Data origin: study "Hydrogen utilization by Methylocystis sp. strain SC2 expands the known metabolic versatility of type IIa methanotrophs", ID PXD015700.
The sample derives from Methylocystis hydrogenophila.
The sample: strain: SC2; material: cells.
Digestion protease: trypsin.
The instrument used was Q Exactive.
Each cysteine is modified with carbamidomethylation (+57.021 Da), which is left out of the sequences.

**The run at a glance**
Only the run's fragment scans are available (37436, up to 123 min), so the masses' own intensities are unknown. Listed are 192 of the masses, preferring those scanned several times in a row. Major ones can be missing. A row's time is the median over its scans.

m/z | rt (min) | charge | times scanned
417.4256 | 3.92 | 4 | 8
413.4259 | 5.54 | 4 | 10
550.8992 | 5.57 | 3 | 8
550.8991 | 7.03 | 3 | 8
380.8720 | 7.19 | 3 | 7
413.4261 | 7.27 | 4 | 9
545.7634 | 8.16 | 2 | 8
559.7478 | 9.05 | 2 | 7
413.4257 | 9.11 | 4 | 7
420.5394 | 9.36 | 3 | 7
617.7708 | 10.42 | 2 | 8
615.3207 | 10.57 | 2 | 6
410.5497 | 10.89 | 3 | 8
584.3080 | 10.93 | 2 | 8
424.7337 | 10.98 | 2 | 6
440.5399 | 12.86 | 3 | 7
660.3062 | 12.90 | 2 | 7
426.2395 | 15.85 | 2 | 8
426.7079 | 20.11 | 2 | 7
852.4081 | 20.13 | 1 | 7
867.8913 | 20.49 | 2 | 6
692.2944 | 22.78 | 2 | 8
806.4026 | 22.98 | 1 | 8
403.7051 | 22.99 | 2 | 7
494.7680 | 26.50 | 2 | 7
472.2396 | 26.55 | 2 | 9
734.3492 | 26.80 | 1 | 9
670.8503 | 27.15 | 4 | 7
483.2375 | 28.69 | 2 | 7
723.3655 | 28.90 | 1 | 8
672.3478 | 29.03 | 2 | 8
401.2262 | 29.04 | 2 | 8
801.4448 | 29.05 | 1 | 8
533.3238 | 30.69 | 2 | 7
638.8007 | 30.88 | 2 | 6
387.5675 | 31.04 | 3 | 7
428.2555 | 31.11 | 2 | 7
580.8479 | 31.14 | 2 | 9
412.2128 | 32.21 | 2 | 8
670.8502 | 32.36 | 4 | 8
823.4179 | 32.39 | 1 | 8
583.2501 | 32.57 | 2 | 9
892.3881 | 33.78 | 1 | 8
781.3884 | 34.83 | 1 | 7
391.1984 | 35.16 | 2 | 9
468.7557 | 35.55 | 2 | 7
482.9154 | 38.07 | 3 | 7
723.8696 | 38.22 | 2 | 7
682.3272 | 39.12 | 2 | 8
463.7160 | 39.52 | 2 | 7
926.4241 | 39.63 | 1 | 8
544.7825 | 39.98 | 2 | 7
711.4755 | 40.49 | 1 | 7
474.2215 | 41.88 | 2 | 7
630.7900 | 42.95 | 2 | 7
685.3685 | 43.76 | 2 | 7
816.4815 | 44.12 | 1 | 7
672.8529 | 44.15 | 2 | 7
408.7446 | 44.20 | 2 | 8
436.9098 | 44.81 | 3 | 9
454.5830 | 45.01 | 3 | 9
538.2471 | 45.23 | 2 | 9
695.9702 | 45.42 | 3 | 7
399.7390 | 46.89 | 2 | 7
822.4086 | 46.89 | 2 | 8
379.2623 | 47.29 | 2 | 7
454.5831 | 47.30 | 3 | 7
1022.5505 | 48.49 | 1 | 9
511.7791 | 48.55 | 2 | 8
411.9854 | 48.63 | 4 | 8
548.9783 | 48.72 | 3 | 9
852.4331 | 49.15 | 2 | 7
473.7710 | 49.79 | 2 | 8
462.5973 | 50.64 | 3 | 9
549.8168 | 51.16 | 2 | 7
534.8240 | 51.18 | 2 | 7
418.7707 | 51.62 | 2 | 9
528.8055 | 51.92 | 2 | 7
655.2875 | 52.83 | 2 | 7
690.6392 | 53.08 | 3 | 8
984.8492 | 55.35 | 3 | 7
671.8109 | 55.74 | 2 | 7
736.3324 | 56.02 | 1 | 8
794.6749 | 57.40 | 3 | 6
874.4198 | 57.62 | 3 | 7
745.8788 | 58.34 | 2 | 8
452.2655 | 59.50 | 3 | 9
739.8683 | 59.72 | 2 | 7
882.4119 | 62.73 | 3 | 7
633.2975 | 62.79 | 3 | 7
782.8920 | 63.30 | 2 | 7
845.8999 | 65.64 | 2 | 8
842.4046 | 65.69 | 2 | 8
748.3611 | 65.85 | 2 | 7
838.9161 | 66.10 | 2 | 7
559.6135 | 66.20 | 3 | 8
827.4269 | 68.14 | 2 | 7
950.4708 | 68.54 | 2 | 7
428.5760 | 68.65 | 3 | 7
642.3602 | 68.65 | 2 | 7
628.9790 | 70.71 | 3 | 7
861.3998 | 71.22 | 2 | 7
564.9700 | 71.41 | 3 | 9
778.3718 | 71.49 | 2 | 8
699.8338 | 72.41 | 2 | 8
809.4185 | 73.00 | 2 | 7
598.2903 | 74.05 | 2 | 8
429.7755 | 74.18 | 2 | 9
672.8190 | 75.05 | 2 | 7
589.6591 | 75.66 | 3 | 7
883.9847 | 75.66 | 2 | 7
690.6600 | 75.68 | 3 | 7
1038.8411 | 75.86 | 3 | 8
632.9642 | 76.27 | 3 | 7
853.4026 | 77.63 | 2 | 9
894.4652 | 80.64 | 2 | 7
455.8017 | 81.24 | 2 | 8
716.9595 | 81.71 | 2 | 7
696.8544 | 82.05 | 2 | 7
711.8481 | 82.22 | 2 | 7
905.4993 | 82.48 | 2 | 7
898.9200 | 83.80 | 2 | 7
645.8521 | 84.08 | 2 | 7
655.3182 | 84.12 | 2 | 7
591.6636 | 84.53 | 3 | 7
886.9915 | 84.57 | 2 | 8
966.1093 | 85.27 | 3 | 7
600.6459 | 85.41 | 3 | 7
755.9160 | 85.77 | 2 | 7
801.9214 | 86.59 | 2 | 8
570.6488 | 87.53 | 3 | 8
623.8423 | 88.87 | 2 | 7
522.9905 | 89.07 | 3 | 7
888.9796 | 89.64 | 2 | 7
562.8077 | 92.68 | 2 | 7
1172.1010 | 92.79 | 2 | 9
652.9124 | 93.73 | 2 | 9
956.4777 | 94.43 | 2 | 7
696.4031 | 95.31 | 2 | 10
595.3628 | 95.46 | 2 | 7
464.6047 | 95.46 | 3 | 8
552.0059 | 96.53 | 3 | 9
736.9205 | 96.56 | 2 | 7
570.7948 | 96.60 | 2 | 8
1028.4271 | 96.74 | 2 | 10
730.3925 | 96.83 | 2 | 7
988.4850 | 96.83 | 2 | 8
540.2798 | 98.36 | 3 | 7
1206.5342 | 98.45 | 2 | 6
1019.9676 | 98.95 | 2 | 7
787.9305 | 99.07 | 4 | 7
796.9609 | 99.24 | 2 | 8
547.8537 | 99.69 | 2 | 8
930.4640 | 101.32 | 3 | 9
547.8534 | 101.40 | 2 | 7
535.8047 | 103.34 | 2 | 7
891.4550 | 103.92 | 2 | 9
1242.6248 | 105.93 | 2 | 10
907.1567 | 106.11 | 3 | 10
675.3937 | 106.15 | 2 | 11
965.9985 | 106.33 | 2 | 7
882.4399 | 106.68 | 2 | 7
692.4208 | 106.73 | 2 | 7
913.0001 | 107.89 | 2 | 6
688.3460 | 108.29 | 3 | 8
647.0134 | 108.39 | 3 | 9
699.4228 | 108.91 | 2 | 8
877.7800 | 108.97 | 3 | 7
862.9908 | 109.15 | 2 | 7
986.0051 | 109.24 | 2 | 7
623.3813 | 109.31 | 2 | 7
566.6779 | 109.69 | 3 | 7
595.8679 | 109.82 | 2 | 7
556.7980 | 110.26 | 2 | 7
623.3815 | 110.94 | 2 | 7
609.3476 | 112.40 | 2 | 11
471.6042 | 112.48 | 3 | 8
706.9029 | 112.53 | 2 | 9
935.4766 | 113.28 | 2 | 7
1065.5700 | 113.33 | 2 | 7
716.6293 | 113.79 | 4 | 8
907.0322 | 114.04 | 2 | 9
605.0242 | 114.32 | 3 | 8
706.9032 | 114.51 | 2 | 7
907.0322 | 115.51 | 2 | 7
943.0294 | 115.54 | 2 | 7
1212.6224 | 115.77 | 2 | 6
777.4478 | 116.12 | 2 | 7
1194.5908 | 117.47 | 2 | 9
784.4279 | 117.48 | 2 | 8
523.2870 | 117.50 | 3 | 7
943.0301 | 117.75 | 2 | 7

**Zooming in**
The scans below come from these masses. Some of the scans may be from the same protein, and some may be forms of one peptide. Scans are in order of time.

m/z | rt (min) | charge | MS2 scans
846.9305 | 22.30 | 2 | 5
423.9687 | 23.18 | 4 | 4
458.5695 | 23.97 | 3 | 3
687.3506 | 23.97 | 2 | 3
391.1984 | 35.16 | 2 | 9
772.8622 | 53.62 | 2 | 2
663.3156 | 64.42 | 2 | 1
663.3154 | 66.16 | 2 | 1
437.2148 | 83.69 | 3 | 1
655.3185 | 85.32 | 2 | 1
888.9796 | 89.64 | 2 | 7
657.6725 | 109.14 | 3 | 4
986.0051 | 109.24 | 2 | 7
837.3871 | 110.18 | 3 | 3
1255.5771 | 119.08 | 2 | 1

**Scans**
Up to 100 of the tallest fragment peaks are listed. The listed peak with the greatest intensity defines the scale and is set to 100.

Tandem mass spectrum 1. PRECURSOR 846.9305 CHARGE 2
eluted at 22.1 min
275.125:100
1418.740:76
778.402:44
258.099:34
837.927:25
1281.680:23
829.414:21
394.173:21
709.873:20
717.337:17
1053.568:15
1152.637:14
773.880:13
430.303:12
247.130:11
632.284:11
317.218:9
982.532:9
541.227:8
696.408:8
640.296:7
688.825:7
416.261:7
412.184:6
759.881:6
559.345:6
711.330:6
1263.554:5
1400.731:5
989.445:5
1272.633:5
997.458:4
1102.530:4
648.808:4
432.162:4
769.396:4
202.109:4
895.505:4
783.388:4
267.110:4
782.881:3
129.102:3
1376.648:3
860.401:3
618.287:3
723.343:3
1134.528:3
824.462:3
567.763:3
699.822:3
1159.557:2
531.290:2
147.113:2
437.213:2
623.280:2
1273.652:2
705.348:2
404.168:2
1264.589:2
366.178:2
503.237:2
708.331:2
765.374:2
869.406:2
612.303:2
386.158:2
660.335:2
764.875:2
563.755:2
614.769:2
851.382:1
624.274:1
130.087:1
Call: HHHEVASAQHELGLK (0.99)
Source protein: Glutamine synthetase (glnA, A0A3G8M7X7, Methylocystis rosea)
Assignments:
  275.125 b2
  1418.740 y13
  778.402 y14^2
  837.927 p-18^2
  1281.680 y12
  394.173 b3-18
  709.873 y13^2
  717.337 b13^2
  1053.568 y10
  1152.637 y11
  773.880 b14^2
  430.303 y4
  247.130 a2
  632.284 b11^2
  317.218 y3
  982.532 y9
  541.227 b4
  696.408 y6
  640.296 b5
  688.825 b12^2
  412.184 b3
  559.345 y5
  711.330 b6
  1263.554 b11
  1400.731 y13-18
  997.458 b9
  769.396 y14-18^2
  895.505 y8
  267.110 internal HE
  129.102 y1-18
  1376.648 b12
  1134.528 b10
  824.462 y7
  567.763 b10^2
  147.113 y1
  437.213 internal HEVA
  623.280 b11-18^2
  404.168 internal HHE
  366.178 internal HEV
  503.237 internal HHEV
  708.331 b13-18^2
  765.374 b14-18^2 isotope
  869.406 b8
  612.303 a5
  386.158 internal HHE-18
  764.875 b14-18^2
  130.087 y1-17

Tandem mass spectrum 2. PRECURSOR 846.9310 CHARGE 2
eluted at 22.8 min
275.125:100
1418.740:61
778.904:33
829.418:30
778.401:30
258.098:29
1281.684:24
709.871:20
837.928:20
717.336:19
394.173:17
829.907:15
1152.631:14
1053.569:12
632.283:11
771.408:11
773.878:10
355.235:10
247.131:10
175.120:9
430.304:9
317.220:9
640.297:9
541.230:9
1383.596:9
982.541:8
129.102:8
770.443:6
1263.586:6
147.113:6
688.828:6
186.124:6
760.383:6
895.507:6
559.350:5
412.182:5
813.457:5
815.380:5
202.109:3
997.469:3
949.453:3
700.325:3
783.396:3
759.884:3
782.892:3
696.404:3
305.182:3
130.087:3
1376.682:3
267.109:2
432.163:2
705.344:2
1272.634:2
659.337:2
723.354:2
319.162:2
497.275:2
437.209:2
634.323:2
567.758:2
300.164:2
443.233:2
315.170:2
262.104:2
The same precursor as scan 1. Shared peaks include that scan's y8, y9, y10, y11, y12, y13, y13^2 and y14^2.
Call: HHHEVASAQHELGLK (0.99)
Source protein: Glutamine synthetase (glnA, A0A3G8M7X7, Methylocystis rosea)
Assignments:
  275.125 b2
  1418.740 y13
  778.904 y14^2 isotope
  778.401 y14^2
  1281.684 y12
  709.871 y13^2
  837.928 p-18^2
  717.336 b13^2
  394.173 b3-18
  1152.631 y11
  1053.569 y10
  632.283 b11^2
  773.878 b14^2
  247.131 a2
  430.304 y4
  317.220 y3
  640.297 b5
  541.230 b4
  982.541 y9
  129.102 y1-18
  1263.586 b11
  147.113 y1
  688.828 b12^2
  895.507 y8
  559.350 y5
  412.182 b3
  997.469 b9
  696.404 y6
  130.087 y1-17
  267.109 internal HE
  567.758 b10^2

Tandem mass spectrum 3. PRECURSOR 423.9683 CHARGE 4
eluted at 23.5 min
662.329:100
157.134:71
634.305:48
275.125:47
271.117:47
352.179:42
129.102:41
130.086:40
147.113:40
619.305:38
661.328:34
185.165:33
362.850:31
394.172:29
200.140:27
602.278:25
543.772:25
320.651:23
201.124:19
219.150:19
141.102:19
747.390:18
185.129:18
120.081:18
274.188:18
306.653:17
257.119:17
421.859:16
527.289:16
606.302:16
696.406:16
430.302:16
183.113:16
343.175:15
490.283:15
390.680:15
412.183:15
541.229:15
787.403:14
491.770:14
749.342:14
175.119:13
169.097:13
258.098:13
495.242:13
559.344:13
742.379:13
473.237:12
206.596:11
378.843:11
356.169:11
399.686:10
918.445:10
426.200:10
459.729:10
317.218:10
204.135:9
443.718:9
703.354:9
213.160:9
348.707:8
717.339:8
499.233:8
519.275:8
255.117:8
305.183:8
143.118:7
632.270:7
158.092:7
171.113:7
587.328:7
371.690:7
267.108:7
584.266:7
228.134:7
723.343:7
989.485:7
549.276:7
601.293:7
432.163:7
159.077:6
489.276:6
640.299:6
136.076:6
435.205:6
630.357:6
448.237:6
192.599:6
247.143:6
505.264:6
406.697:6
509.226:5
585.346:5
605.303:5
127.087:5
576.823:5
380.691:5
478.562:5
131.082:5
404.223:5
The same neutral mass as scan 1, in a different charge state. Recurring here: that scan's b4, b5, b13^2, y1, y3, y4, y5 and y6.
Call: HHHEVASAQHELGLK (0.99)
Source protein: Glutamine synthetase (glnA, A0A3G8M7X7, Methylocystis rosea)
Assignments:
  275.125 b2
  271.117 b4^2
  129.102 y1-18
  130.086 y1-17
  147.113 y1
  394.172 b3-18
  320.651 b5^2
  421.859 b11^3
  527.289 y10^2
  696.406 y6
  430.302 y4
  390.680 b7-18^2
  412.183 b3
  541.229 b4
  491.770 y9^2
  559.344 y5
  206.596 b3^2
  378.843 b10^3
  356.169 b6^2
  399.686 b7^2
  426.200 b8-18^2
  317.218 y3
  348.707 y6^2
  717.339 b13^2
  499.233 b9^2
  519.275 y14^3
  640.299 b5
  435.205 b8^2
  576.823 y11^2
  478.562 b13^3
  404.223 y7-17^2
Likely also present: LAPAMSDANRPK (3+), giving b2 185.129, y5 585.346, y7 787.403, y8 918.445, y9 989.485

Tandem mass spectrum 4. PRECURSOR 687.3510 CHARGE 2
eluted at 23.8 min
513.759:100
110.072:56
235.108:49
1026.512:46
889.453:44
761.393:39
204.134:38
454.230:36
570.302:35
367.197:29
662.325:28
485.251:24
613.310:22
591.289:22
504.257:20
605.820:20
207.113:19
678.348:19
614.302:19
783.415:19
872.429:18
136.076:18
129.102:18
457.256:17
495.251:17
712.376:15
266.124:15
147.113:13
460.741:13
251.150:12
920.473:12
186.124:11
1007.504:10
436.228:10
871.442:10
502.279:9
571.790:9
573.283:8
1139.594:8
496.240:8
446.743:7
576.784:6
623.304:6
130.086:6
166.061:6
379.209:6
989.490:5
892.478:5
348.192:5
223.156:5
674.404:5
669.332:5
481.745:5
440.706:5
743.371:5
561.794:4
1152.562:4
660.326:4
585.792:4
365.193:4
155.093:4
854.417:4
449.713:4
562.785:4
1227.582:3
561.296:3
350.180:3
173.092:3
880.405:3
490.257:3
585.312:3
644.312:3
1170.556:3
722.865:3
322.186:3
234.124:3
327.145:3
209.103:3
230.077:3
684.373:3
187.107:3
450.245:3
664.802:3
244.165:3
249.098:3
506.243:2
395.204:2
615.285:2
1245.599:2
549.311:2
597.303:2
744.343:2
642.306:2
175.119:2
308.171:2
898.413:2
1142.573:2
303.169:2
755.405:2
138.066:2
Call: YAIHQVAHSYGK (0.99)
Source protein: Glutamine synthetase (glnA, A0A3G8M7X7, Methylocystis rosea)
Assignments:
  513.759 y9^2
  110.072 Imm-H
  235.108 b2
  1026.512 y9
  889.453 y8
  761.393 y7
  204.134 y2
  454.230 y4
  570.302 y10^2
  367.197 y3
  662.325 y6
  485.251 b4
  613.310 b5
  591.289 y5
  504.257 b9^2
  605.820 y11^2
  207.113 a2
  678.348 p-18^2
  614.302 b11^2
  783.415 b7
  872.429 y8-17
  136.076 Imm-Y
  129.102 y1-18
  457.256 a4
  495.251 b9-18^2
  712.376 b6
  266.124 internal HQ
  147.113 y1
  460.741 b8^2
  251.150 internal IH
  920.473 b8
  186.124 y2-18
  1007.504 b9
  436.228 y8-18^2
  871.442 y8-18
  573.283 y5-18
  1139.594 y10
  576.784 b10-18^2
  130.086 y1-17
  379.209 internal IHQ
  989.490 b9-18
  892.478 a8
  348.192 b3
  223.156 internal IH-28
  561.794 y10-18^2 isotope
  1152.562 b10-18
  585.792 b10^2
  365.193 internal HQV
  1227.582 b11
  561.296 y10-18^2
  585.312 a5
  644.312 y6-18
  322.186 internal AIH
  209.103 internal AH
  187.107 y2-17
  450.245 internal AIHQ
  395.204 internal VAHS
  597.303 y11-17^2
  308.171 internal VAH

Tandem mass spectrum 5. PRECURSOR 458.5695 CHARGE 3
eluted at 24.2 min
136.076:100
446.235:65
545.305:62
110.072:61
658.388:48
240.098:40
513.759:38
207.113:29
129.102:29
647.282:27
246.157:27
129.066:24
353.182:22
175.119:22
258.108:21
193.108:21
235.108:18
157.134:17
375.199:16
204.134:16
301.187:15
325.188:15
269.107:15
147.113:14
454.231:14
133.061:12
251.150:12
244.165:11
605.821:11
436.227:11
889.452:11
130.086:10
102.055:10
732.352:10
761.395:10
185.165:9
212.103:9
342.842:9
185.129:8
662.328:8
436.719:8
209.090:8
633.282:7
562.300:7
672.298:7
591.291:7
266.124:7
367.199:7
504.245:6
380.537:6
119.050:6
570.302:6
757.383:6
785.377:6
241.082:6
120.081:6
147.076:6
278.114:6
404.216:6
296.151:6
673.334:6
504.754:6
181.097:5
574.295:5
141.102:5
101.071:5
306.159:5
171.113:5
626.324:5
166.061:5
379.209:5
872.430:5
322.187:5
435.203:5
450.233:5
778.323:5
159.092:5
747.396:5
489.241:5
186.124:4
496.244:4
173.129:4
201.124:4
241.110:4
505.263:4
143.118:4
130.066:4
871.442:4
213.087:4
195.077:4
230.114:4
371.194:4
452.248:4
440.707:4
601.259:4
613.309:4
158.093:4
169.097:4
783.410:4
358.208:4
The same neutral mass as scan 4, in a different charge state and at about the same time. The peaks in common include scan 4's y4, y5, y6, y7, y8, y9^2, y10^2 and y11^2.
Call: YAIHQVAHSYGK (0.99)
Source protein: Glutamine synthetase (glnA, A0A3G8M7X7, Methylocystis rosea)
Assignments:
  136.076 Imm-Y
  110.072 Imm-H
  513.759 y9^2
  207.113 a2
  129.102 y1-18
  235.108 b2
  204.134 y2
  147.113 y1
  454.231 y4
  605.821 y11^2
  889.452 y8
  130.086 y1-17
  761.395 y7
  342.842 y9^3
  662.328 y6
  436.719 y8-17^2
  591.291 y5
  367.199 y3
  380.537 y10^3
  570.302 y10^2
  404.216 y11^3
  296.151 y5^2
  504.754 y9-18^2
  101.071 Imm-Q
  379.209 internal IHQ
  872.430 y8-17
  322.187 internal AIH
  186.124 y2-18
  871.442 y8-18
  613.309 b5
  783.410 b7

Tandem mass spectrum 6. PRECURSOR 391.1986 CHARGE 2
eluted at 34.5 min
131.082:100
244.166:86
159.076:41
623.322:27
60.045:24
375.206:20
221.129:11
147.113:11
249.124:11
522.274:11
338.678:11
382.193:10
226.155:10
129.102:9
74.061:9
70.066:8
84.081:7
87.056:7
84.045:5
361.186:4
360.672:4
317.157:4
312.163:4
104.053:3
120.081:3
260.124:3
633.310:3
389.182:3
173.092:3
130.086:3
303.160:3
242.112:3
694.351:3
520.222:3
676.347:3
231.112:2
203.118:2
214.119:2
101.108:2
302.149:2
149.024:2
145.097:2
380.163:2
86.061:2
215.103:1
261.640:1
Call: SATFMPK (0.99)
Source protein: Glutamine synthetase (glnA, A0A3G8M7X7, Methylocystis rosea)
Assignments:
  131.082 a2
  244.166 y2
  159.076 b2
  623.322 y5
  60.045 a1
  375.206 y3
  221.129 internal TF-28
  147.113 y1
  249.124 internal TF
  522.274 y4
  338.678 y6-18^2
  382.193 p-18^2
  226.155 y2-18
  129.102 y1-18
  74.061 Imm-T
  70.066 Imm-P
  84.081 Imm-K-17
  312.163 y5^2
  104.053 Imm-M
  120.081 Imm-F
  260.124 b3
  389.182 b4-18
  173.092 internal AT
  130.086 y1-17
  303.160 y5-18^2
  242.112 b3-18
  520.222 b5-18
  676.347 y6-18
  231.112 internal TF-18
  101.108 Imm-K
  145.097 internal AT-28
  380.163 internal TFM
  261.640 y4^2

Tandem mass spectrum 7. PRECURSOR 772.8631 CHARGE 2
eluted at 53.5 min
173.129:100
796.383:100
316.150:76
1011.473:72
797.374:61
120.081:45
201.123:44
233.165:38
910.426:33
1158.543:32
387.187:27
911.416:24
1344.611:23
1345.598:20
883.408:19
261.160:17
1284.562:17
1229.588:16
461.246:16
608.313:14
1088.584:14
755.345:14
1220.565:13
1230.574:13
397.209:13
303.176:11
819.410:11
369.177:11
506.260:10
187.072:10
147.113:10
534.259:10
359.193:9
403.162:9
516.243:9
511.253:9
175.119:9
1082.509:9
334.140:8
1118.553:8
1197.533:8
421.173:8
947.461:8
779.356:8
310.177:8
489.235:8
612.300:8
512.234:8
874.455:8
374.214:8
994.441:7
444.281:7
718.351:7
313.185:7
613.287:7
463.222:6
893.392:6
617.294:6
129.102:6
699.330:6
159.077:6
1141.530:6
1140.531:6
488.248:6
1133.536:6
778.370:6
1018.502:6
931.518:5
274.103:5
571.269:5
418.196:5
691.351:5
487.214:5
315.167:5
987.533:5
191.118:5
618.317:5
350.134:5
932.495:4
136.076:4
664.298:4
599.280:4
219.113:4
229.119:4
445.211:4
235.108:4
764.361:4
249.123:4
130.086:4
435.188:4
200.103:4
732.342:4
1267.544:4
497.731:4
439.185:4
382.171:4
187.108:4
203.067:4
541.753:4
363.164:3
Call: SLN(deam)AFTNPSTNSYK (0.99)
Source protein: Glutamine synthetase (glnA, A0A3G8M7X7, Methylocystis rosea)
Assignments:
  173.129 a2
  796.383 y7
  316.150 b3
  1011.473 y9
  120.081 Imm-F
  201.123 b2
  910.426 y8
  1158.543 y10
  387.187 b4
  1344.611 y12
  1229.588 y11
  397.209 y3
  369.177 b4-18
  506.260 a5
  187.072 internal N(deam)A
  147.113 y1
  534.259 b5
  359.193 a4
  516.243 b5-18
  511.253 y4
  334.140 internal N(deam)AF
  779.356 y7-17
  310.177 y2
  612.300 y5
  994.441 y9-17
  893.392 y8-17
  617.294 b6-18
  129.102 y1-18
  699.330 y6
  159.077 internal N(deam)A-28
  1141.530 y10-18 isotope
  1140.531 y10-18
  778.370 y7-18
  571.269 y10-17^2
  487.214 internal PSTNS
  191.118 internal AF-28
  136.076 Imm-Y
  664.298 y12-17^2
  219.113 internal AF
  229.119 internal LN(deam)
  249.123 internal FT
  130.086 y1-17
  435.188 internal N(deam)AFT
  497.731 y9-17^2
  363.164 internal FTN

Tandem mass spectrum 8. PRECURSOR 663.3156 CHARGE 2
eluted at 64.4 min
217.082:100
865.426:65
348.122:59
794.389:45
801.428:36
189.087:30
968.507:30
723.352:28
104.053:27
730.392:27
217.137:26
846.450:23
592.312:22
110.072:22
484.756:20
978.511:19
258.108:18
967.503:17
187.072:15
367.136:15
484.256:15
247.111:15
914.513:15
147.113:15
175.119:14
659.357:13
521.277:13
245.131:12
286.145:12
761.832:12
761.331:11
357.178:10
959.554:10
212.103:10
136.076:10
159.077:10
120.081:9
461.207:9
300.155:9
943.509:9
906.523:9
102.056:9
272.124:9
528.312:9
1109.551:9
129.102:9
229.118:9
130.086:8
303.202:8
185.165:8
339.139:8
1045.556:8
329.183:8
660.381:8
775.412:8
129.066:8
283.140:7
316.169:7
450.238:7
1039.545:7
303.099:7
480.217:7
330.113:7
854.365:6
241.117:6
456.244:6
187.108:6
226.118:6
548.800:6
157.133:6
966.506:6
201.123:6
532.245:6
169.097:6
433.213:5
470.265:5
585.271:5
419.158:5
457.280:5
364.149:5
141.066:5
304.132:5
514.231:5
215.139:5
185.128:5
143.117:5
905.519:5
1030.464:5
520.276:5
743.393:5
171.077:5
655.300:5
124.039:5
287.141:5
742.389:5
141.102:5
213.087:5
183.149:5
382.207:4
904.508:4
Call: SEMLAAMAAM(ox)GVK (0.99)
Source protein: a variant or close relative of Glutamine synthetase (glnA, A0A3G8M7X7, Methylocystis rosea)
Assignments:
  217.082 b2
  865.426 y9
  348.122 b3
  794.389 y8
  801.428 y9-64
  189.087 a2
  723.352 y7
  104.053 Imm-M
  730.392 y8-64
  592.312 y6
  978.511 y10
  914.513 y10-64
  147.113 y1
  659.357 y7-64
  521.277 y5
  461.207 b4
  102.056 Imm-E
  528.312 y6-64
  1109.551 y11
  129.102 y1-18
  130.086 y1-17
  303.202 y3
  1045.556 y11-64
  316.169 internal MLA
  450.238 y4
  330.113 b3-18
  532.245 b5
  433.213 y9^2
  585.271 b6-18
  457.280 y5-64
  304.132 internal M(ox)GV
  514.231 b5-18

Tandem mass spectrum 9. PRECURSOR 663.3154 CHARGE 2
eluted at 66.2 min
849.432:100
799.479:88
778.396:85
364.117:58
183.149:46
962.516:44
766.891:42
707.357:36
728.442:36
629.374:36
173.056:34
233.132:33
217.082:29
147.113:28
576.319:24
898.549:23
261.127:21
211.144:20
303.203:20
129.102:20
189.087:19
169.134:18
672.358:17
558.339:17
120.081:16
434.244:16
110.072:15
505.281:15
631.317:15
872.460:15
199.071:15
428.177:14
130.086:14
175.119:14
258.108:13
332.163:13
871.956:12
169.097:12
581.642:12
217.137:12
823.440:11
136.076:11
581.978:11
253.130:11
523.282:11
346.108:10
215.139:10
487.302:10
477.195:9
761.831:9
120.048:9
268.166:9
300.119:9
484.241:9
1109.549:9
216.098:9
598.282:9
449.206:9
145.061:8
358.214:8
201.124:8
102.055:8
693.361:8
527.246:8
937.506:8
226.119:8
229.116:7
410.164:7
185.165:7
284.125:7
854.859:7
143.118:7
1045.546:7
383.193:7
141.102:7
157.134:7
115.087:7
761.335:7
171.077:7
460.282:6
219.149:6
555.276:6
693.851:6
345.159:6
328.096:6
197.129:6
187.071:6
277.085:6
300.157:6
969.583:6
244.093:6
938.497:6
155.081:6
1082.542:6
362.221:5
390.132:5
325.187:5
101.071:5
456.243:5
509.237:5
Same precursor as scan 8, but 2 min later. A modification may sit on another residue here, which would move the fragments between the two sites. Recurring here: that scan's b2, y1, y3 and y11.
Call: SEM(ox)LAAMAAMGVK (0.99)
Source protein: a variant or close relative of Glutamine synthetase (glnA, A0A3G8M7X7, Methylocystis rosea)
Assignments:
  849.432 y9
  778.396 y8
  364.117 b3
  962.516 y10
  707.357 y7
  217.082 b2
  147.113 y1
  576.319 y6
  303.203 y3
  129.102 y1-18
  189.087 a2
  434.244 y4
  505.281 y5
  631.317 p-64^2
  199.071 b2-18
  130.086 y1-17
  332.163 internal M(ox)LA
  523.282 y11-64^2
  346.108 b3-18
  300.119 b3-64
  484.241 b5-64
  1109.549 y11
  102.055 Imm-E
  555.276 y11^2
  345.159 internal AAMA
Likely also present: DSGPAVAVAAGLAAR (2+), giving y1 175.119, b5 428.177, y5 487.302, b6 527.246, y6 558.339, b7 598.282, y7 629.374, y8 728.442, y9 799.479, y10 898.549, y11 969.583

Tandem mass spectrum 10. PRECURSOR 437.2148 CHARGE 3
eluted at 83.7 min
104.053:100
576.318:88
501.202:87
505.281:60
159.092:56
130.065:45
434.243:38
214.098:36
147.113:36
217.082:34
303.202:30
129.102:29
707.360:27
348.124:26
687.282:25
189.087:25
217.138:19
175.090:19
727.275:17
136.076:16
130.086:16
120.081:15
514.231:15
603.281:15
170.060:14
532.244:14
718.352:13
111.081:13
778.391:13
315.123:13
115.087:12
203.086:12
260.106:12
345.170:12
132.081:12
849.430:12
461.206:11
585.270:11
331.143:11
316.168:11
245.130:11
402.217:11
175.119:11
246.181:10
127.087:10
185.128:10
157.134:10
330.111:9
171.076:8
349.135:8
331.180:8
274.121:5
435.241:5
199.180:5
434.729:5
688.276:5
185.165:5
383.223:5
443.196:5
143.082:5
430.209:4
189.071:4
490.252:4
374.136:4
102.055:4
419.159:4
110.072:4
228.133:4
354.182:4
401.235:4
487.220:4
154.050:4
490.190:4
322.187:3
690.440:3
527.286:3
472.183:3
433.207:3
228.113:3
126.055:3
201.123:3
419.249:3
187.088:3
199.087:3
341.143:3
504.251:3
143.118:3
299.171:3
Relative to scan 9, the neutral mass is about 15.99 Da lighter. The peaks in common include scan 9's y1, y3, y4, y5, y6, y7, y8 and y9. Shifted by that mass: that scan's b3 to 348.124.
Call: SEMLAAMAAMGVK (0.99)
Source protein: a variant or close relative of Glutamine synthetase (glnA, A0A3G8M7X7, Methylocystis rosea)
Assignments:
  104.053 Imm-M
  576.318 y6
  505.281 y5
  434.243 y4
  147.113 y1
  217.082 b2
  303.202 y3
  129.102 y1-18
  707.360 y7
  348.124 b3
  189.087 a2
  217.138 internal ML-28
  175.090 internal AM-28
  130.086 y1-17
  514.231 b5-18
  603.281 b6
  532.244 b5
  778.391 y8
  115.087 internal AA-28
  203.086 internal AM
  260.106 internal AMG
  849.430 y9
  461.206 b4
  585.270 b6-18
  331.143 internal AAMG
  316.168 internal MLA
  245.130 internal ML
  246.181 y2
  185.128 internal LA
  157.134 internal LA-28
  330.111 b3-18
  274.121 internal AAM
  443.196 b4-18
  143.082 internal AA
  189.071 internal MG
  102.055 Imm-E
  354.182 y7^2
  504.251 a5

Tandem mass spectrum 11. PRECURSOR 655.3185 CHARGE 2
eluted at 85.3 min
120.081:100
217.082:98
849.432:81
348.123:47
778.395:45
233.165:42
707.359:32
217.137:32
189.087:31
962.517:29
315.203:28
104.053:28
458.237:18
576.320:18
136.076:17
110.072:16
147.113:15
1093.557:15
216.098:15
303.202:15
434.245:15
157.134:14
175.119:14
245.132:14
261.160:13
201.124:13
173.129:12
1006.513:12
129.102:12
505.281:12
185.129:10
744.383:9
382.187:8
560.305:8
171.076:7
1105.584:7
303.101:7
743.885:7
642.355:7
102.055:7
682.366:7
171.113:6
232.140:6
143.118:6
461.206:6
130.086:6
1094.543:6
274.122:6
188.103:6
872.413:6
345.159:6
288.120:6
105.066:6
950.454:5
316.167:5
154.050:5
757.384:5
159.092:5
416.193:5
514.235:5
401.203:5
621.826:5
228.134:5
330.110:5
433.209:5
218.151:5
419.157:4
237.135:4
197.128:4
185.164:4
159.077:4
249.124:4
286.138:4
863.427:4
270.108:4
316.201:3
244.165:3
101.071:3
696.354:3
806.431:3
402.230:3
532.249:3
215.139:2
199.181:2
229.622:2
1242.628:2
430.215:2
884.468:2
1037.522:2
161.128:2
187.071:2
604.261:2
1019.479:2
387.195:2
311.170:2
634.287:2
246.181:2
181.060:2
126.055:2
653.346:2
The same neutral mass as scan 10, at another charge, but 2 min later. Recurring here: that scan's y2, y3, y4, y5, y6, y7, y8 and y9.
Call: SEMLAAMAAMGVK (0.99)
Source protein: a variant or close relative of Glutamine synthetase (glnA, A0A3G8M7X7, Methylocystis rosea)
Assignments:
  217.082 b2
  849.432 y9
  348.123 b3
  778.395 y8
  707.359 y7
  217.137 internal ML-28
  189.087 a2
  962.517 y10
  104.053 Imm-M
  576.320 y6
  147.113 y1
  1093.557 y11
  303.202 y3
  434.245 y4
  157.134 internal LA-28
  245.132 internal ML
  129.102 y1-18
  505.281 y5
  185.129 internal LA
  102.055 Imm-E
  461.206 b4
  130.086 y1-17
  274.122 internal AAM
  345.159 internal AAMA
  316.167 internal MLA
  514.235 b5-18
  330.110 b3-18
  433.209 a4
  532.249 b5
  246.181 y2

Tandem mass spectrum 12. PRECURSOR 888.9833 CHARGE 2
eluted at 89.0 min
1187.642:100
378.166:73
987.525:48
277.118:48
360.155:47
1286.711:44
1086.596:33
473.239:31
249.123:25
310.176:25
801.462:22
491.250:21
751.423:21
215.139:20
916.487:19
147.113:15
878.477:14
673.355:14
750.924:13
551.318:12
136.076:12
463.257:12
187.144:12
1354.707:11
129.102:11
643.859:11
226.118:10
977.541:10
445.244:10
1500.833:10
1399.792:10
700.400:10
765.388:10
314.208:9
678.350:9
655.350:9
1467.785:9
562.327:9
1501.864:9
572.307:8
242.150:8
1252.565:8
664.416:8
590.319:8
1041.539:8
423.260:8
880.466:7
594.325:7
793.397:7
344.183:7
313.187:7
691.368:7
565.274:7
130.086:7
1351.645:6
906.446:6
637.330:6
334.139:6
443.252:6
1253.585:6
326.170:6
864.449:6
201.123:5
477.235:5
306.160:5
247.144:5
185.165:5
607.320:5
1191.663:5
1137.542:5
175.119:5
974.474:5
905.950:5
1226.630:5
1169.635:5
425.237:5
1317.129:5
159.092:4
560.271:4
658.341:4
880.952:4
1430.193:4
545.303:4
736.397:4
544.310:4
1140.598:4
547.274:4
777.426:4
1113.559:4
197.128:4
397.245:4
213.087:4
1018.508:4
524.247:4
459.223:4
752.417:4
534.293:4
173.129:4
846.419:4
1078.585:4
Call: FETLVTVADHLQIYK (0.99)
Source protein: Glutamine synthetase (glnA, A0A3G8M7X7, Methylocystis rosea)
Assignments:
  1187.642 y10
  378.166 b3
  987.525 y8
  277.118 b2
  360.155 b3-18
  1286.711 y11
  1086.596 y9
  473.239 b4-18
  249.123 a2
  310.176 y2
  801.462 y6
  491.250 b4
  751.423 y13^2 isotope
  215.139 internal TL
  916.487 y7
  147.113 y1
  673.355 b6-18
  750.924 y13^2
  551.318 y4
  136.076 Imm-Y
  463.257 a4
  187.144 internal TL-28
  1354.707 b12
  129.102 y1-18
  643.859 y11^2
  1500.833 y13
  1399.792 y12
  700.400 y12^2
  314.208 internal TLV
  1467.785 b13
  562.327 a5
  572.307 b5-18
  242.150 internal LQ
  590.319 b5
  423.260 y3
  880.466 p-17^2
  594.325 y10^2
  344.183 internal ETL
  691.368 b6
  130.086 y1-17
  443.252 internal ETLV
  326.170 internal ETL-18
  201.123 internal VT
  1169.635 y10-18
  1113.559 b10
  197.128 internal TL-18
  534.293 y4-17
  173.129 internal VT-28

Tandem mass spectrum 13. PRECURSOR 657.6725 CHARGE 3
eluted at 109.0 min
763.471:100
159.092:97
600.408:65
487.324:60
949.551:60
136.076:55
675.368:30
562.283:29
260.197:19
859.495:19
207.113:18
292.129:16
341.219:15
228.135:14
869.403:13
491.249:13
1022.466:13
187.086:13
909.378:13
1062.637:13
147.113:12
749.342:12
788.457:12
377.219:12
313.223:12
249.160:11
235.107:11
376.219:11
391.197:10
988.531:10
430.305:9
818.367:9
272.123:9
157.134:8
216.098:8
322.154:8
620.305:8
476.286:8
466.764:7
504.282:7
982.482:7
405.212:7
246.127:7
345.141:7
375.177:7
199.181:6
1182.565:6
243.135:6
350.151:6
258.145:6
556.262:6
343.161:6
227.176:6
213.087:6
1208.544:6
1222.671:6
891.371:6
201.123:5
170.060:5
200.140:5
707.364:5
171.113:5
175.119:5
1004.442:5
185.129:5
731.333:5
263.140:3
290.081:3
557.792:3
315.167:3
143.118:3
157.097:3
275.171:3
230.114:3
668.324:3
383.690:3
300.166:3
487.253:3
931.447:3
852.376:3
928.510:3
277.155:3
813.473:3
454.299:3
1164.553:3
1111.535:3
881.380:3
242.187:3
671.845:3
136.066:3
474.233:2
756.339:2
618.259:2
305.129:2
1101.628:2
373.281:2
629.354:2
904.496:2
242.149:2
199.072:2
Call: YAGLSQECLWYIGGIIK (0.99)
Source protein: Glutamine synthetase (glnA, A0A3G8M7X7, Methylocystis rosea)
Assignments:
  763.471 y7
  159.092 Imm-W
  600.408 y6
  487.324 y5
  949.551 y8
  136.076 Imm-Y
  260.197 y2
  207.113 a2
  292.129 b3
  341.219 internal IGGI
  228.135 internal IGG
  1022.466 b9
  909.378 b8
  1062.637 y9
  147.113 y1
  749.342 b7
  377.219 a4
  249.160 internal YI-28
  235.107 b2
  391.197 internal YIGG
  430.305 y4
  216.098 internal SQ
  322.154 internal WY-28
  620.305 b6
  466.764 y8-17^2
  405.212 b4
  345.141 internal SQE
  199.181 internal II-28
  350.151 internal WY
  258.145 internal GLS
  227.176 internal II
  1208.544 b10
  1222.671 y10
  891.371 b8-18
  201.123 internal LS
  171.113 internal GL
  1004.442 b9-18
  731.333 b7-18
  290.081 internal EC
  143.118 internal GL-28
  277.155 internal YI
  881.380 a8
  242.187 y2-18
  474.233 b5-18
  373.281 y3
  242.149 internal AGL

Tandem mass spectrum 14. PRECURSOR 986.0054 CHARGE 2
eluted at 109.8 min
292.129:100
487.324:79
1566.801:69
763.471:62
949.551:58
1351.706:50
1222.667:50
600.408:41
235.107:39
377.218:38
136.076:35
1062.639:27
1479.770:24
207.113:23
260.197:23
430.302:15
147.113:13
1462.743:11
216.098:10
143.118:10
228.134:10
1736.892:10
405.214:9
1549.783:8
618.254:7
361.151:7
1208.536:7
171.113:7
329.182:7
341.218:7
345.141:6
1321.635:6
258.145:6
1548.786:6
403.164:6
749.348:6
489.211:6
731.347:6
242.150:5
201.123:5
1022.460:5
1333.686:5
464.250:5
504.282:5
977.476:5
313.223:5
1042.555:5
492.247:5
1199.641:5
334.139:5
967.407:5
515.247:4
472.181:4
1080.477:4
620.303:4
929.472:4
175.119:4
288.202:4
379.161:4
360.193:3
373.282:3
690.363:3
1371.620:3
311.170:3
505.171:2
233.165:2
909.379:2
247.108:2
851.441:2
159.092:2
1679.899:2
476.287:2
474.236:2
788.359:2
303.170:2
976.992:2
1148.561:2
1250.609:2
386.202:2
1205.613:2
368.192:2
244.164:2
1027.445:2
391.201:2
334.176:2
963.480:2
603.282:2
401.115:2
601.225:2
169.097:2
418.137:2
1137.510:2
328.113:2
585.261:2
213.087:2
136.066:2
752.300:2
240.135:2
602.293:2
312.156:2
Same neutral mass as scan 13, at another charge. The peaks in common include that scan's y3, y4, y5, y6, y7, y8, y9 and y10.
Call: YAGLSQECLWYIGGIIK (0.99)
Source protein: Glutamine synthetase (glnA, A0A3G8M7X7, Methylocystis rosea)
Assignments:
  292.129 b3
  487.324 y5
  1566.801 y13
  763.471 y7
  949.551 y8
  1351.706 y11
  1222.667 y10
  600.408 y6
  235.107 b2
  377.218 a4
  136.076 Imm-Y
  1062.639 y9
  1479.770 y12
  207.113 a2
  260.197 y2
  430.302 y4
  147.113 y1
  1462.743 y12-17
  216.098 internal SQ
  143.118 internal GL-28
  228.134 internal IGG
  1736.892 y15
  405.214 b4
  1549.783 y13-17
  1208.536 b10
  171.113 internal GL
  329.182 internal LSQ
  341.218 internal IGGI
  345.141 internal SQE
  258.145 internal GLS
  1548.786 y13-18
  403.164 internal ECL
  749.348 b7
  242.150 internal AGL
  201.123 internal LS
  1022.460 b9
  1333.686 y11-18
  464.250 a5
  492.247 b5
  620.303 b6
  373.282 y3
  311.170 internal LSQ-18
  505.171 internal SQEC
  909.379 b8
  159.092 Imm-W
  1679.899 y14
  474.236 b5-18
  976.992 p-18^2
  386.202 internal GLSQ
  391.201 internal YIGG
  334.176 internal YIG
  603.282 b6-17
  418.137 internal QEC
  240.135 internal GLS-18
  602.293 b6-18

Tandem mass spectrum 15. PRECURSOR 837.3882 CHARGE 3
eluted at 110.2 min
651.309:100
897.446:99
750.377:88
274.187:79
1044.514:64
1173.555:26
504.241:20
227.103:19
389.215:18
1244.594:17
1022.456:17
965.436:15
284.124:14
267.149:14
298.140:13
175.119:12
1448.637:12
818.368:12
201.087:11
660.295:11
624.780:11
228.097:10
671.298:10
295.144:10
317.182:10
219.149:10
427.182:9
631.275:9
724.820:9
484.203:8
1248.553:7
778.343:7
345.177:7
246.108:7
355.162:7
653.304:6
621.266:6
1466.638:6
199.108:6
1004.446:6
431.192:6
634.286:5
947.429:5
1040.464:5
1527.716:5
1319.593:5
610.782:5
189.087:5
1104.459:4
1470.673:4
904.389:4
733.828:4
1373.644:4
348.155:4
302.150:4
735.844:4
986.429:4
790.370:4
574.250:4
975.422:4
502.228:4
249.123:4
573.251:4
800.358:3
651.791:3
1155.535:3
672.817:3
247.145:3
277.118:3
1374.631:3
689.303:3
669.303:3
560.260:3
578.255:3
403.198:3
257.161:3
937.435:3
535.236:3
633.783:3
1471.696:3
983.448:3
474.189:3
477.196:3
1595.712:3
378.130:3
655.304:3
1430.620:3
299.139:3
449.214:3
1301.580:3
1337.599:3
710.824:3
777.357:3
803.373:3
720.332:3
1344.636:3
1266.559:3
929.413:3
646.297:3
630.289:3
Call: STGVGDTAFFGPEAEFFVFDDVR (0.99)
Source protein: Glutamine synthetase (glnA, A0A3G8M7X7, Methylocystis rosea)
Assignments:
  651.309 y5
  897.446 y7
  750.377 y6
  274.187 y2
  1044.514 y8
  1173.555 y9
  504.241 y4
  227.103 internal PE
  389.215 y3
  1244.594 y10
  1022.456 b11-18
  965.436 b10-18
  284.124 internal GPE
  267.149 internal FF-28
  298.140 internal PEA
  175.119 y1
  1448.637 b15-18
  818.368 b9-18
  201.087 internal EA
  228.097 b3-18
  671.298 b8-18
  295.144 internal FF
  317.182 a4
  219.149 internal FV-28
  427.182 internal PEAE
  1248.553 b13-18
  345.177 b4
  246.108 b3
  355.162 internal GPEA
  1466.638 b15
  199.108 internal PE-28
  431.192 internal FGPE
  634.286 y5-17
  1040.464 b11
  1527.716 y13
  1319.593 b14-18
  189.087 b2
  1373.644 y11
  348.155 internal AEF
  302.150 internal FGP
  735.844 y12^2
  574.250 internal PEAEF
  249.123 internal EF-28
  247.145 internal FV
  277.118 internal EF
  689.303 b8
  257.161 y2-17
  983.448 b10
  477.196 internal EAEF
  1595.712 b16-18
  378.130 internal FDD
  1337.599 b14
  1266.559 b13

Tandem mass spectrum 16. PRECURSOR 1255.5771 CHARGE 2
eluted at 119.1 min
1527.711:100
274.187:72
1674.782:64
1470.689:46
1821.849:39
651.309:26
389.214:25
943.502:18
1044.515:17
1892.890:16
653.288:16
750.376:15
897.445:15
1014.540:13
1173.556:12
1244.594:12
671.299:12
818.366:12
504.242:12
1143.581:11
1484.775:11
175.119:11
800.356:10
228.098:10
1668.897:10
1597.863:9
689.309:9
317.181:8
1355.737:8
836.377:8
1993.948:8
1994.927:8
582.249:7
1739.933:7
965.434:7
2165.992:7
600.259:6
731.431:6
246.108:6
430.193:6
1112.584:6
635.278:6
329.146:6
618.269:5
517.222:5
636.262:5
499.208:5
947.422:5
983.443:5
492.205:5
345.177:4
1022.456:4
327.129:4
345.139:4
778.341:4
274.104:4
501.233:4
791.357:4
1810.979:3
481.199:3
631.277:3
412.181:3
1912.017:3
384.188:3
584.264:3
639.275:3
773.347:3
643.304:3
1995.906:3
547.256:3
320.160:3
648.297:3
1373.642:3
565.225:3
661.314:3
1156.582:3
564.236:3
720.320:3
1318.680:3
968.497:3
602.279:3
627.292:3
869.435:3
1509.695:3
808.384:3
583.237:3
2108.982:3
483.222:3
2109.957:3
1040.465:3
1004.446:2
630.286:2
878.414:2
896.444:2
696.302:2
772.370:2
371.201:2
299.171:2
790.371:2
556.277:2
Same neutral mass as scan 15, in a different charge state, but 9 min later. Shared peaks include that scan's y5, y6, y7, y8, y9, y10, y11 and y13.
Call: STGVGDTAFFGPEAEFFVFDDVR (0.99)
Source protein: Glutamine synthetase (glnA, A0A3G8M7X7, Methylocystis rosea)
Assignments:
  1527.711 y13
  274.187 y2
  1674.782 y14
  1470.689 y12
  1821.849 y15
  651.309 y5
  389.214 y3
  1044.515 y8
  1892.890 y16
  750.376 y6
  897.445 y7
  1173.556 y9
  1244.594 y10
  671.299 b8-18
  818.366 b9-18
  504.242 y4
  175.119 y1
  228.098 b3-18
  689.309 b8
  317.181 a4
  836.377 b9
  1993.948 y17
  965.434 b10-18
  2165.992 y19
  600.259 b7-18
  246.108 b3
  329.146 internal GVGD
  618.269 b7
  517.222 b6
  983.443 b10
  345.177 b4
  1022.456 b11-18
  345.139 internal GDTA
  274.104 internal GDT
  384.188 b5-18
  320.160 internal TAF
  1373.642 y11
  661.314 a8
  1509.695 y13-18
  808.384 a9
  1040.465 b11
  371.201 y3-18

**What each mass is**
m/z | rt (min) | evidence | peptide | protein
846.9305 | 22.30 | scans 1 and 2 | HHHEVASAQHELGLK | glnA
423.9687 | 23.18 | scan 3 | HHHEVASAQHELGLK | glnA
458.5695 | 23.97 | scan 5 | YAIHQVAHSYGK | glnA
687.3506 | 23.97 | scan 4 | YAIHQVAHSYGK | glnA
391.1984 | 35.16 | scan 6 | SATFMPK | glnA
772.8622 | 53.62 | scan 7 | SLN(deam)AFTNPSTNSYK | glnA
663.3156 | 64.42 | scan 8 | SEMLAAMAAM(ox)GVK | a variant or close relative of glnA
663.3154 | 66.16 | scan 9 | SEM(ox)LAAMAAMGVK | a variant or close relative of glnA
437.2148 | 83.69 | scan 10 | SEMLAAMAAMGVK | a variant or close relative of glnA
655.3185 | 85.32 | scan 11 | SEMLAAMAAMGVK | a variant or close relative of glnA
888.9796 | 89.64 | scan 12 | FETLVTVADHLQIYK | glnA
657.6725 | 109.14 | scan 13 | YAGLSQECLWYIGGIIK | glnA
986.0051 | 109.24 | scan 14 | YAGLSQECLWYIGGIIK | glnA
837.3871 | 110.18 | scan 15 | STGVGDTAFFGPEAEFFVFDDVR | glnA
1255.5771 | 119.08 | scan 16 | STGVGDTAFFGPEAEFFVFDDVR | glnA

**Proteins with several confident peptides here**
- Scans 1, 2, 3, 4, 5, 6, 7, 8, 9, 10, 11, 12, 13, 14, 15 and 16: 8 peptides of Glutamine synthetase (glnA, A0A3G8M7X7, Methylocystis rosea) or of its close relatives.